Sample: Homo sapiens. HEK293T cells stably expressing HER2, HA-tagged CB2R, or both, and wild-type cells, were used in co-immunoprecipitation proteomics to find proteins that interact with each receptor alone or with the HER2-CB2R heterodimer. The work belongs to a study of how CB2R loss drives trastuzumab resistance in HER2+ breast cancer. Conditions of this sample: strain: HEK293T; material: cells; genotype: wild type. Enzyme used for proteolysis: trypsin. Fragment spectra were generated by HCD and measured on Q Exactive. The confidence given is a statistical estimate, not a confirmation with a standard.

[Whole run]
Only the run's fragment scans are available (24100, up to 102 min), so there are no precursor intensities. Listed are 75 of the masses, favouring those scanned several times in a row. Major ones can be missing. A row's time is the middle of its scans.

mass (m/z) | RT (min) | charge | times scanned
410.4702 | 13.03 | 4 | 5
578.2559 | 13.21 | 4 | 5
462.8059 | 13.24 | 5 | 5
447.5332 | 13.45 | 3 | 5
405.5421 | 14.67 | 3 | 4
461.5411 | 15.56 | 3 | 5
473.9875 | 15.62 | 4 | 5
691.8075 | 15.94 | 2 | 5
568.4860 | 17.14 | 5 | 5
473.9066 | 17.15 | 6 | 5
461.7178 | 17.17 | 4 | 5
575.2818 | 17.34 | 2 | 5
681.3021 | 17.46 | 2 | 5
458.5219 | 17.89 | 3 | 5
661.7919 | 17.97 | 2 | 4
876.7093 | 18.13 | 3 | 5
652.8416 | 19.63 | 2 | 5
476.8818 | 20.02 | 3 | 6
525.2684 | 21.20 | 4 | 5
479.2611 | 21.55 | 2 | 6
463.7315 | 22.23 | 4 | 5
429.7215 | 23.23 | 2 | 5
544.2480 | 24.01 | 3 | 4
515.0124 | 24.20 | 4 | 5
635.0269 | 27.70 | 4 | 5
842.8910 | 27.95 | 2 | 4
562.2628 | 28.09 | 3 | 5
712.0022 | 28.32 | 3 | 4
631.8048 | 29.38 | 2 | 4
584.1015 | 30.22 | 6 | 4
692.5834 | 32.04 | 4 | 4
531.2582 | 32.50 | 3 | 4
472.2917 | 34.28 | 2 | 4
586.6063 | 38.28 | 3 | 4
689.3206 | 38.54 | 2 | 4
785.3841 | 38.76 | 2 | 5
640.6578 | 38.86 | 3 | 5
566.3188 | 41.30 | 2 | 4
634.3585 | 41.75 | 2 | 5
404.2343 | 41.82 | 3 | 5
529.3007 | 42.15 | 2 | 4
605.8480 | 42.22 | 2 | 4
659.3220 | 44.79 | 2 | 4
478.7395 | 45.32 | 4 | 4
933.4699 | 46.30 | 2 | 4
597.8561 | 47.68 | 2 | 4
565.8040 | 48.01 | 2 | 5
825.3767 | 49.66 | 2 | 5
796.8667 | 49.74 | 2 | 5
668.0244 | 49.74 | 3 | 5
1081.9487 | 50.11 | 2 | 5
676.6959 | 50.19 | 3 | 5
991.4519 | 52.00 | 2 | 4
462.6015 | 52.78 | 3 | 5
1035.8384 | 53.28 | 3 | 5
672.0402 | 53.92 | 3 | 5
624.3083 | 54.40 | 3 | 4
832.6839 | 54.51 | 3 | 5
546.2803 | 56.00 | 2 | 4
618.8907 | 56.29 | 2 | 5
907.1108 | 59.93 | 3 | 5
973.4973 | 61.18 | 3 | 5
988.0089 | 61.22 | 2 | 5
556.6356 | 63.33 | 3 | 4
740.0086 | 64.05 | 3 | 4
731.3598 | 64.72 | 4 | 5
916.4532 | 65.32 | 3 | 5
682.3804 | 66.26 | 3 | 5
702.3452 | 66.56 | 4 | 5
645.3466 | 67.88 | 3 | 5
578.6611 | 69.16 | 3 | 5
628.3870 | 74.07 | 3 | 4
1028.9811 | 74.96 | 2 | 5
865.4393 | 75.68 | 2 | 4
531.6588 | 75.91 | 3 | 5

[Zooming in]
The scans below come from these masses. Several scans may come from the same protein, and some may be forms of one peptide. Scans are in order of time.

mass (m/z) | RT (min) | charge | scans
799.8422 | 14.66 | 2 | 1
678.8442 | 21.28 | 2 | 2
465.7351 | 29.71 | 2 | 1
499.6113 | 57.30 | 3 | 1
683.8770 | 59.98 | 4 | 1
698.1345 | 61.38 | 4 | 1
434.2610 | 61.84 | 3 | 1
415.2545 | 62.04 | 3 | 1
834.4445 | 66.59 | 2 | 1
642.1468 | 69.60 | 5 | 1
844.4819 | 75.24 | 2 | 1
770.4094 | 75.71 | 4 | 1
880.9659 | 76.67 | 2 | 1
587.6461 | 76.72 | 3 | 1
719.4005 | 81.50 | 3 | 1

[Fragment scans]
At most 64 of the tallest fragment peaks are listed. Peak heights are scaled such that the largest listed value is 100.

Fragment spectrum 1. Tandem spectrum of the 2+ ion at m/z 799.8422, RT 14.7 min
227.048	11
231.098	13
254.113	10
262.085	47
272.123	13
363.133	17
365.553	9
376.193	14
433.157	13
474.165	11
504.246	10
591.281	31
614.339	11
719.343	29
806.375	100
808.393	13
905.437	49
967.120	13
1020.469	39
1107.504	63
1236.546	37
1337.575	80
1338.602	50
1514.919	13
Interpreted peaks: 376.193 [y3 +NSR], 504.246 [y4 +Q], 591.281 [y5 +S], 719.343 [y6 +Q], 806.375 [y7 +S], 905.437 [y8 +V], 1020.469 [y9 +D], 1107.504 [y10 +S], 1236.546 [y11 +E], 1337.575 [y12 +T], 262.085 [b2 +TC(+57.02)], 363.133 [b3 +T], 474.165 [b4-H2O], 231.098 [int. TE], 433.157 [int. TESD]
Peptide: TC(+57.02)TESDVSQSQNSR
Posterior probability: 99%
Protein: Protein phosphatase EYA4 (EYA4, O95677)

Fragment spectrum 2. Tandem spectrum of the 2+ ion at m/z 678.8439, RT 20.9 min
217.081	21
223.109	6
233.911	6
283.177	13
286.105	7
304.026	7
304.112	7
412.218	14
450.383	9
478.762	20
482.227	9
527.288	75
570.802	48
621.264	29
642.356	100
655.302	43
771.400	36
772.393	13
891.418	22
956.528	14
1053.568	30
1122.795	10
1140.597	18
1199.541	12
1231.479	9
Interpreted peaks: 642.356 [y5], 771.400 [y6 +E], 956.528 [y7 +K(+57.02)], 478.762 [y7++], 1053.568 [y8 +P], 527.288 [y8++], 1140.597 [y9 +S], 570.802 [y9++], 217.081 [b2 +SE], 304.112 [b3 +S], 286.105 [b3-H2O], 283.177 [int. PK(+57.02)], 412.218 [int. PK(+57.02)E]
Peptide: SESPK(+57.02)EPEQLR
Posterior probability: 75%
Competing matches: something unlisted, probability 25%
Protein: Heterogeneous nuclear ribonucleoprotein A1 (HNRNPA1, P09651) (or a close relative), if the peptide is right

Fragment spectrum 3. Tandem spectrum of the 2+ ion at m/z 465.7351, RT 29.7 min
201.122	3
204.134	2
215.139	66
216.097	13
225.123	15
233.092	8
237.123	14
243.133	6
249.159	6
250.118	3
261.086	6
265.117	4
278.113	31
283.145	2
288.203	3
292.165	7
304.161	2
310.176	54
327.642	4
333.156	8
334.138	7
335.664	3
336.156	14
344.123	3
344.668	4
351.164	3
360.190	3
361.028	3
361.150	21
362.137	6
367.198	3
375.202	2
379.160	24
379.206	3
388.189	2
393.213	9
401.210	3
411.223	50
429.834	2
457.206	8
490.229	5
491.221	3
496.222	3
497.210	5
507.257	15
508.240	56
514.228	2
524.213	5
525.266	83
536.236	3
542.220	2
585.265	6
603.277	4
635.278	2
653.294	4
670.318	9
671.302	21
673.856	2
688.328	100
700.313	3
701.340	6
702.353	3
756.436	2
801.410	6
Interpreted peaks: 310.176 [y2 +YK], 411.223 [y3 +T], 525.266 [y4 +N], 688.328 [y5 +Y], 344.668 [y5++], 801.410 [y6 +L], 401.210 [y6++], 243.133 [b2 +EL], 292.165 [y2-H2O], 393.213 [y3-H2O], 507.257 [y4-H2O], 508.240 [y4-NH3], 670.318 [y5-H2O], 671.302 [y5-NH3], 335.664 [y5-H2O++], 336.156 [y5-NH3++], 225.123 [b2-H2O], 388.189 [b3-H2O], 603.277 [b5-H2O], 215.139 [a2], 216.097 [int. NT], 237.123 [int. TY-CO], 250.118 [int. YN-CO], 265.117 [int. TY], 278.113 [int. YN], 361.150 [int. YNT-H2O], 379.160 [int. YNT], 542.220 [int. YNTY]
Peptide: ELYNTYK
Posterior probability: 65%
Competing matches: EIYNTYK, probability 30%
Leucine and isoleucine cannot be told apart here.
Protein: Protein phosphatase EYA4 (EYA4, O95677) (or a close relative)

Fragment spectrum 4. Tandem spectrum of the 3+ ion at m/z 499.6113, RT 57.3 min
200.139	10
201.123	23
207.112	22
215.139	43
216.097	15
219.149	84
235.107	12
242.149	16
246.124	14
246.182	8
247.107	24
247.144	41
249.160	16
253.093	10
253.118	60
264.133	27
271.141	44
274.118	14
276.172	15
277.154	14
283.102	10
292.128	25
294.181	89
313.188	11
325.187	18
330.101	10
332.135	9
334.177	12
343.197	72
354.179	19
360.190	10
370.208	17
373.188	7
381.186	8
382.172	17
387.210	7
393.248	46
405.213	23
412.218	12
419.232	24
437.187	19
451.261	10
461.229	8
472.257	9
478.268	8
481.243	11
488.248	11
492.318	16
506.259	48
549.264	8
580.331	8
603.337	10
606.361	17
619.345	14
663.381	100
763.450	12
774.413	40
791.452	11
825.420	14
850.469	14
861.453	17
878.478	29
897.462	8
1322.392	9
Interpreted peaks: 294.181 [y2 +FK], 393.248 [y3 +V], 492.318 [y4 +V], 606.361 [y5 +N], 663.381 [y6 +G], 878.478 [y8 +SQ], 215.139 [b2 +TL], 343.197 [b3 +Q], 506.259 [b4 +Y], 619.345 [b5 +L], 276.172 [y2-H2O], 277.154 [y2-NH3], 774.413 [y7-NH3], 861.453 [y8-NH3], 325.187 [b3-H2O], 488.248 [b4-H2O], 478.268 [a4], 201.123 [int. LS], 216.097 [int. SQ], 219.149 [int. VF-CO], 242.149 [int. LQ], 247.144 [int. VF], 264.133 [int. QY-CO], 271.141 [int. GNV], 292.128 [int. QY], 313.188 [int. NVV], 370.208 [int. GNVV], 405.213 [int. LQY]
Peptide: TLQYLSQGNVVFK
Posterior probability: 99%
Protein: Small ribosomal subunit protein mS25 (MRPS25, P82663)

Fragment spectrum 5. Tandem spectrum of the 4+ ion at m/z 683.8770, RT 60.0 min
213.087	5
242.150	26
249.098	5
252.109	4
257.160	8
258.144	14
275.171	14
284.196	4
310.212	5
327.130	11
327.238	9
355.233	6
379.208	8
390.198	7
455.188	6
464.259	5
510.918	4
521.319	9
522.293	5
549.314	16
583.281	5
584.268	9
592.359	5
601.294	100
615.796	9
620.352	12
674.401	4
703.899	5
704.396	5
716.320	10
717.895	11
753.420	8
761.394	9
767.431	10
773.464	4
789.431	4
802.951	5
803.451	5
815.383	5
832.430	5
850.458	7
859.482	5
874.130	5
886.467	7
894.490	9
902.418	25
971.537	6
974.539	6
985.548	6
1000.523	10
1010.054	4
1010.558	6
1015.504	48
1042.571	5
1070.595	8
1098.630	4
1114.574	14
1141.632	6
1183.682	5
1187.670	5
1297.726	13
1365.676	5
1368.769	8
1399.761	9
Interpreted peaks: 275.171 [y2 +QK], 390.198 [y3 +D], 601.294 [y5 +PN], 716.320 [y6 +D], 815.383 [y7 +V], 902.418 [y8 +S], 1015.504 [y9 +I], 1114.574 [y10 +V], 1365.676 [y12 +NH], 894.490 [y16++], 1000.523 [y18++ +PD], 242.150 [b3 +LAG], 355.233 [b4 +L], 1042.571 [b10], 859.482 [b16++], 257.160 [y2-H2O], 258.144 [y2-NH3], 583.281 [y5-H2O], 584.268 [y5-NH3], 464.259 [b9-H2O++], 327.238 [a4], 213.087 [int. PD], 252.109 [int. NH], 284.196 [int. GLL], 310.212 [int. PIV], 327.130 [int. DPN], 379.208 [int. LQH], 455.188 [int. PNDQ], 522.293 [int. PDPIV], 674.401 [int. PIVINH]
Peptide: LAGLLQHPDPIVINHVISVDPNDQK
Posterior probability: 99%
Protein: SWI/SNF-related matrix-associated actin-dependent regulator of chromatin subfamily D member 2 (SMARCD2, Q92925)

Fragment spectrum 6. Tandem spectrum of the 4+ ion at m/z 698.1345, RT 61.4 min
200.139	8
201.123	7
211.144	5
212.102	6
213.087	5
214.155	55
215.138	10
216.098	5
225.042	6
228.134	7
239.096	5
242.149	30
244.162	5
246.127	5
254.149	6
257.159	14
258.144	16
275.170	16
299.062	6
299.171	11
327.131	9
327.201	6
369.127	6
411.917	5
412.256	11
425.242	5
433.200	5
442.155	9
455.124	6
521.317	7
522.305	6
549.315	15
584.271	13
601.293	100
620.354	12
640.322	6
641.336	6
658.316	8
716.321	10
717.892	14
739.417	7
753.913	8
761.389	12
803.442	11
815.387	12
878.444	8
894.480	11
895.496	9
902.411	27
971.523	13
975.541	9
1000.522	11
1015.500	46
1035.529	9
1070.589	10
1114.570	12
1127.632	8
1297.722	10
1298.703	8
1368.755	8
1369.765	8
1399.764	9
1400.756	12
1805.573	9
Compared with scan 5, this peptide measures about 57.03 Da heavier. Recurring here: scan 5's y5, y6, y7, y8, y9, y10, y16++ and y18++. Moved by the same mass: that scan's b3 to 299.171, b4 to 412.256.
Interpreted peaks: 275.170 [y2 +QK], 601.293 [y5 +PND], 716.321 [y6 +D], 815.387 [y7 +V], 902.411 [y8 +S], 1015.500 [y9 +I], 1114.570 [y10 +V], 894.480 [y16++], 1000.522 [y18++ +PD], 242.149 [b2 +(+57.02)-LA], 299.171 [b3 +G], 412.256 [b4 +L], 257.159 [y2-H2O], 258.144 [y2-NH3], 584.271 [y5-NH3], 214.155 [a2], 200.139 [int. IN-CO], 201.123 [int. IS], 211.144 [int. PI], 212.102 [int. PN], 213.087 [int. PD], 228.134 [int. IN], 327.131 [int. DPN], 327.201 [int. VIN], 442.155 [int. DPND]
Peptide: (+57.02)-LAGLLQHPDPIVINHVISVDPNDQK
Posterior probability: 70%
Competing matches: something unlisted, probability 30%
Protein: SWI/SNF-related matrix-associated actin-dependent regulator of chromatin subfamily D member 2 (SMARCD2, Q92925), if the peptide is right

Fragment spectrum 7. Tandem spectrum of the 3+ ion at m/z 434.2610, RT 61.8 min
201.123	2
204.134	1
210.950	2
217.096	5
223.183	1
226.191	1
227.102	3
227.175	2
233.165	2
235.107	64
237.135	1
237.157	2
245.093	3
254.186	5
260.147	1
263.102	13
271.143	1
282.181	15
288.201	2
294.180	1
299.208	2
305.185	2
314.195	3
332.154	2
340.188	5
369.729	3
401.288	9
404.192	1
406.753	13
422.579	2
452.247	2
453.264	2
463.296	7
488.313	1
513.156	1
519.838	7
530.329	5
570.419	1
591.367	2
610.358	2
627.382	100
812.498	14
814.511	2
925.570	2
Interpreted peaks: 288.201 [y2 +LR], 401.288 [y3 +L], 530.329 [y4 +E], 627.382 [y5 +P], 314.195 [y5++], 812.498 [y6 +K(+57.02)], 406.753 [y6++], 925.570 [y7 +L], 463.296 [y7++], 519.838 [y8++ +L], 263.102 [b2 +DF], 610.358 [y5-NH3], 305.185 [y5-H2O++], 245.093 [b2-H2O], 235.107 [a2], 227.102 [int. PE], 227.175 [int. LL], 299.208 [int. LK(+57.02)], 340.188 [int. PEL]
Peptide: DFLLK(+57.02)PELLR
Posterior probability: 90%
Protein: Spliceosome RNA helicase DDX39B (DDX39B, Q13838) (or a close relative)

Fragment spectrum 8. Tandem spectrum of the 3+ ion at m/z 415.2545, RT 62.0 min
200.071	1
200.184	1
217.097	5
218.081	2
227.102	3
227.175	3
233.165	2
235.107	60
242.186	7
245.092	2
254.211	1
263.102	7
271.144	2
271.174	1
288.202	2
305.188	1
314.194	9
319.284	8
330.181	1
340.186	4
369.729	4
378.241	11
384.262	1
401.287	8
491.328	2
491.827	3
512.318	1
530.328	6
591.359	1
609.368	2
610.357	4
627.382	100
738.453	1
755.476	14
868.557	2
Against scan 7, this peptide measures about 57.02 Da lighter. Recurring here: scan 7's b2, y2, y3, y4, y5 and y5++. Moved by the same mass, divided by the ion's charge: that scan's y6 to 755.476, y6++ to 378.241, y7 to 868.557, y8++ to 491.328.
Interpreted peaks: 288.202 [y2 +LR], 401.287 [y3 +L], 530.328 [y4 +E], 627.382 [y5 +P], 314.194 [y5++], 755.476 [y6 +K], 378.241 [y6++], 868.557 [y7 +L], 491.328 [y8++ +L], 263.102 [b2 +DF], 271.174 [y2-NH3], 384.262 [y3-NH3], 512.318 [y4-H2O], 609.368 [y5-H2O], 610.357 [y5-NH3], 305.188 [y5-H2O++], 738.453 [y6-NH3], 369.729 [y6-NH3++], 245.092 [b2-H2O], 235.107 [a2], 227.102 [int. PE], 227.175 [int. LL], 242.186 [int. LK], 340.186 [int. PEL]
Peptide: DFLLKPELLR
Posterior probability: 99%
Protein: Spliceosome RNA helicase DDX39B (DDX39B, Q13838) (or a close relative)

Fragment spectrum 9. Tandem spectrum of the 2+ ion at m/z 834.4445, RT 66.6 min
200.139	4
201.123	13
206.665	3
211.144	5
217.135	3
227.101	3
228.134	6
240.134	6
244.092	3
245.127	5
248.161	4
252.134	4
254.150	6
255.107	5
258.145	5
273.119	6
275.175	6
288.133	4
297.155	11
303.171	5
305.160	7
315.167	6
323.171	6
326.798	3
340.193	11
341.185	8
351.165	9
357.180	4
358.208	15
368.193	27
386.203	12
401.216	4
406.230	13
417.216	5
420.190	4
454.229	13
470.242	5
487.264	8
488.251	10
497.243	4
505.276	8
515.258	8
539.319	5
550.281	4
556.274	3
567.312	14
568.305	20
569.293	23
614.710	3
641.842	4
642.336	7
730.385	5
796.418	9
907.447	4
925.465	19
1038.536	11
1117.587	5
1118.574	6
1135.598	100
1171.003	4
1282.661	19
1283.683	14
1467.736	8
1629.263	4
Interpreted peaks: 248.161 [y2 +TK], 406.230 [y4 +SA], 569.293 [y5 +Y], 796.418 [y7 +NI], 925.465 [y8 +E], 1038.536 [y9 +I], 1135.598 [y10 +P], 568.305 [y10++], 1282.661 [y11 +F], 641.842 [y11++], 1467.736 [y14 +GGA], 201.123 [b2 +SL], 258.145 [b3 +G], 315.167 [b4 +G], 386.203 [b5 +A], 907.447 [y8-H2O], 454.229 [y8-H2O++], 1117.587 [y10-H2O], 1118.574 [y10-NH3], 240.134 [b3-H2O], 297.155 [b4-H2O], 368.193 [b5-H2O], 515.258 [b6-H2O], 358.208 [a5], 200.139 [int. NI-CO], 211.144 [int. PI], 217.135 [int. FP-CO], 228.134 [int. NI], 244.092 [int. EN], 245.127 [int. FP], 567.312 [int. PIENI]
Peptide: SLGGAFPIENIYSATK
Posterior probability: 90%
Protein: Protein phosphatase EYA4 (EYA4, O95677)

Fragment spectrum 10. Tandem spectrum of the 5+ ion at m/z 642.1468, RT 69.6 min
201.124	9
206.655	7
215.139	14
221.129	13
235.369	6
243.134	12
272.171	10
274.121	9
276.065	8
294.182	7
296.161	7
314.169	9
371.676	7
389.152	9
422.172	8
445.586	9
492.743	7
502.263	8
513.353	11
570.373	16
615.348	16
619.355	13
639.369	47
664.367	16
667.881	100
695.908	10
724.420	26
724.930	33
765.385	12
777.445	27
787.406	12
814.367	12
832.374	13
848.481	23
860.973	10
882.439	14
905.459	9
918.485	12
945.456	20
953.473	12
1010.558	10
Interpreted peaks: 570.373 [y4], 619.355 [y10++], 667.881 [y11++ +P], 445.586 [y11+++], 724.420 [y12++ +L], 860.973 [y14++ +C(+57.02)I], 918.485 [y15++ +D], 1010.558 [y17++ +AL], 832.374 [b9], 945.456 [b10 +L], 814.367 [b9-H2O], 296.161 [int. PPT], 314.169 [int. LEA]
Peptide: KDGNASGTTLLEALDC(+57.02)ILPPTRPTDK(+57.02)PLR
Posterior probability: 30%
Competing matches: KDGNASGTTLLEALDC(+57.02)ILPPTRPTD(+57.02)KPLR, probability 10%; something unlisted, probability 60%
The site of the modification is ambiguous.
Protein: Elongation factor 1-alpha 1 (EEF1A1, P68104) (or a close relative), if the peptide is right

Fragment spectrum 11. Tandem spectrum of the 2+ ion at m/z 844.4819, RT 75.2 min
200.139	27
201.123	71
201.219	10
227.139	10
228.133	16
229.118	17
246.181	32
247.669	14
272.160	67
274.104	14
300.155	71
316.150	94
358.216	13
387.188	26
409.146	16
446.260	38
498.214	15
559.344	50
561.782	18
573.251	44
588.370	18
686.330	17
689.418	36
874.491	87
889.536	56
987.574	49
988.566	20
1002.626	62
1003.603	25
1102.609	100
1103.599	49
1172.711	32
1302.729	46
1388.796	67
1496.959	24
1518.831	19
Interpreted peaks: 246.181 [y2 +VK], 588.370 [y5 +TQL], 689.418 [y6 +T], 889.536 [y8 +SL], 1002.626 [y9 +L], 1388.796 [y13], 300.155 [b2 +(+57.02)-IE], 387.188 [b3 +S], 573.251 [b5 +EG], 686.330 [b6 +L], 498.214 [b4-H2O], 272.160 [a2], 274.104 [int. SEG]
Peptide: (+57.02)-IESEGLLSLTTQLVK
Posterior probability: 55%
Competing matches: IE(+57.02)SEGLLSLTTQLVK, probability 15%; something unlisted, probability 30%
The site of the modification is ambiguous.
Protein: Small ribosomal subunit protein mS27 (MRPS27, Q92552), if the peptide is right

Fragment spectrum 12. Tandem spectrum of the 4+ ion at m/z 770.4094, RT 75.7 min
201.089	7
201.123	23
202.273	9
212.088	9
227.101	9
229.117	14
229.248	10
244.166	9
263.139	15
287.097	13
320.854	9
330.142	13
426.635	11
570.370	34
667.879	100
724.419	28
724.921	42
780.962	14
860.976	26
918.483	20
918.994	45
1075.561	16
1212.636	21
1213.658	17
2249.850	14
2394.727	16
Interpreted peaks: 570.370 [y4], 667.879 [y11++], 724.419 [y12++ +L], 780.962 [y13++ +I], 860.976 [y14++ +C(+57.02)], 918.483 [y15++ +D], 287.097 [b3 +DGN], 201.123 [int. LD-CO], 229.117 [int. LD], 330.142 [int. GNAS], 724.921 [y12++ M+1]
Peptide: DGNASGTTLLEALDC(+57.02)ILPPTRPTDK(+57.02)PLR
Posterior probability: 35%
Competing matches: something unlisted, probability 65%
Protein: Elongation factor 1-alpha 1 (EEF1A1, P68104) (or a close relative), if the peptide is right

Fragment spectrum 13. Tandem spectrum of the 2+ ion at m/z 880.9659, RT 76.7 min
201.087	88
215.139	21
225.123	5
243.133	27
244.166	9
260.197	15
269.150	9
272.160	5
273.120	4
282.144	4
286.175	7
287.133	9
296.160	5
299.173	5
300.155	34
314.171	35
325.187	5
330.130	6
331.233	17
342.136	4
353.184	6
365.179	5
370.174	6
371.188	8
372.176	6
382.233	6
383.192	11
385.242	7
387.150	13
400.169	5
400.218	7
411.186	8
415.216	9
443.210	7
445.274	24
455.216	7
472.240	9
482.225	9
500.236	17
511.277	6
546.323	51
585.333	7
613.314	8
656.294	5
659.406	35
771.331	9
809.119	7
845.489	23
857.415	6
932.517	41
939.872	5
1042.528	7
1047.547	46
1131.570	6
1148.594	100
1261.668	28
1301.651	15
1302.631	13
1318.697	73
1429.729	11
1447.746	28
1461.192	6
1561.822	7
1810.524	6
Interpreted peaks: 260.197 [y2 +LK], 331.233 [y3 +A], 445.274 [y4 +N], 546.323 [y5 +T], 659.406 [y6 +L], 845.489 [y7 +W], 932.517 [y8 +S], 1047.547 [y9 +D], 1148.594 [y10 +T], 1261.668 [y11 +L], 1318.697 [y12 +G], 1447.746 [y13 +E], 201.087 [b2 +AE], 314.171 [b3 +I], 443.210 [b4 +E], 500.236 [b5 +G], 613.314 [b6 +L], 1131.570 [y10-NH3], 1429.729 [y13-H2O], 296.160 [b3-H2O], 482.225 [b5-H2O], 286.175 [a3], 415.216 [a4], 472.240 [a5], 215.139 [int. LT], 225.123 [int. EI-H2O], 243.133 [int. EI], 272.160 [int. GLT], 282.144 [int. IEG-H2O], 287.133 [int. TNA], 299.173 [int. NAL], 300.155 [int. IEG], 372.176 [int. EIE], 400.218 [int. LTNA]
Peptide: AEIEGLTDSWLTNALK
Posterior probability: 90%
Protein: Protein phosphatase EYA4 (EYA4, O95677)

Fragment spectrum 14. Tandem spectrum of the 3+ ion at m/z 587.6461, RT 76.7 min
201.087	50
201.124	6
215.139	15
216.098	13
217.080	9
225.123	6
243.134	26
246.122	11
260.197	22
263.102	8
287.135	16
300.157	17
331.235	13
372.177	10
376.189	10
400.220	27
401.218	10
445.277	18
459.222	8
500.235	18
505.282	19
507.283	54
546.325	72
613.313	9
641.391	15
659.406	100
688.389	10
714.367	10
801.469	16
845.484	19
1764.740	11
Same neutral mass as scan 13, in a different charge state and at about the same time. The peaks in common include scan 13's b5, b6, y2, y3, y4, y5, y6 and y7.
Interpreted peaks: 260.197 [y2 +LK], 331.235 [y3 +A], 445.277 [y4 +N], 546.325 [y5 +T], 659.406 [y6 +L], 845.484 [y7 +W], 201.087 [b2 +AE], 500.235 [b5 +IEG], 613.313 [b6 +L], 714.367 [b7 +T], 215.139 [int. LT], 216.098 [int. TN], 217.080 [int. TD], 225.123 [int. EI-H2O], 243.134 [int. EI], 287.135 [int. TNA], 300.157 [int. IEG], 372.177 [int. EIE], 400.220 [int. LTNA], 401.218 [int. WLT]
Peptide: AEIEGLTDSWLTNALK
Posterior probability: 99%
Protein: Protein phosphatase EYA4 (EYA4, O95677)

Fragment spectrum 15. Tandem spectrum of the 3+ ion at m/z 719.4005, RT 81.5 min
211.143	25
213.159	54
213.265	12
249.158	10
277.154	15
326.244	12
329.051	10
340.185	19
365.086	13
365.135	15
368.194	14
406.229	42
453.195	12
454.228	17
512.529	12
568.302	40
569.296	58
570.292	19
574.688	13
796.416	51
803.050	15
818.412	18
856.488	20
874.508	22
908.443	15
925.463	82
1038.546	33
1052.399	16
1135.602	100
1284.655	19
Against scan 9, this peptide measures about 488.31 Da heavier. Recurring here: scan 9's y4, y5, y7, y8, y9, y10 and y10++. Moved by the same mass: scan 9's b5 to 874.508 (b9 here).
Interpreted peaks: 406.229 [y4], 569.296 [y5 +Y], 796.416 [y7 +NI], 925.463 [y8 +E], 1038.546 [y9 +I], 1135.602 [y10 +P], 568.302 [y10++], 213.159 [b2 +VL], 326.244 [b3 +L], 874.508 [b9], 908.443 [y8-NH3], 454.228 [y8-H2O++], 856.488 [b9-H2O], 211.143 [int. PI], 249.158 [int. LY-CO], 277.154 [int. LY], 340.185 [int. PIE]
Peptide: VLLYSLGGAFPIENIYSATK
Posterior probability: 90%
Protein: Protein phosphatase EYA4 (EYA4, O95677)

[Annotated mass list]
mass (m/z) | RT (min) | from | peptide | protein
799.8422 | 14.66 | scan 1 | TC(+57.02)TESDVSQSQNSR | EYA4
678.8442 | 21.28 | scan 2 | SESPK(+57.02)EPEQLR (uncertain) | HNRNPA1 (or a close relative), if the peptide is right
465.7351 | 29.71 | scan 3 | ELYNTYK (I or L uncertain) | EYA4 (or a close relative)
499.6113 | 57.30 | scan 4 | TLQYLSQGNVVFK | MRPS25
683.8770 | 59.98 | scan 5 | LAGLLQHPDPIVINHVISVDPNDQK | SMARCD2
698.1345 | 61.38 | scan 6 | (+57.02)-LAGLLQHPDPIVINHVISVDPNDQK (uncertain) | SMARCD2, if the peptide is right
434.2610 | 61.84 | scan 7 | DFLLK(+57.02)PELLR | DDX39B (or a close relative)
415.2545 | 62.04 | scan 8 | DFLLKPELLR | DDX39B (or a close relative)
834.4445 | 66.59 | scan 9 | SLGGAFPIENIYSATK | EYA4
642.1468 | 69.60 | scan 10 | KDGNASGTTLLEALDC(+57.02)ILPPTRPTDK(+57.02)PLR (only a guess) | EEF1A1 (or a close relative), if the peptide is right
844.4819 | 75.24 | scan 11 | (+57.02)-IESEGLLSLTTQLVK (uncertain) | MRPS27, if the peptide is right
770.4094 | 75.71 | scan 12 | DGNASGTTLLEALDC(+57.02)ILPPTRPTDK(+57.02)PLR (only a guess) | EEF1A1 (or a close relative), if the peptide is right
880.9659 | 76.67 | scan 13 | AEIEGLTDSWLTNALK | EYA4
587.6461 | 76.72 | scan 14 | AEIEGLTDSWLTNALK | EYA4
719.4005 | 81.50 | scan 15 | VLLYSLGGAFPIENIYSATK | EYA4

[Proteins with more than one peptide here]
- Scans 1, 3, 9, 13, 14 and 15: 5 peptides of Protein phosphatase EYA4 (EYA4, O95677). These scans cover residues 15-28, 490-496, 516-531 and 559-578 of its 639 residues. 1 of the peptides could also come from a close relative.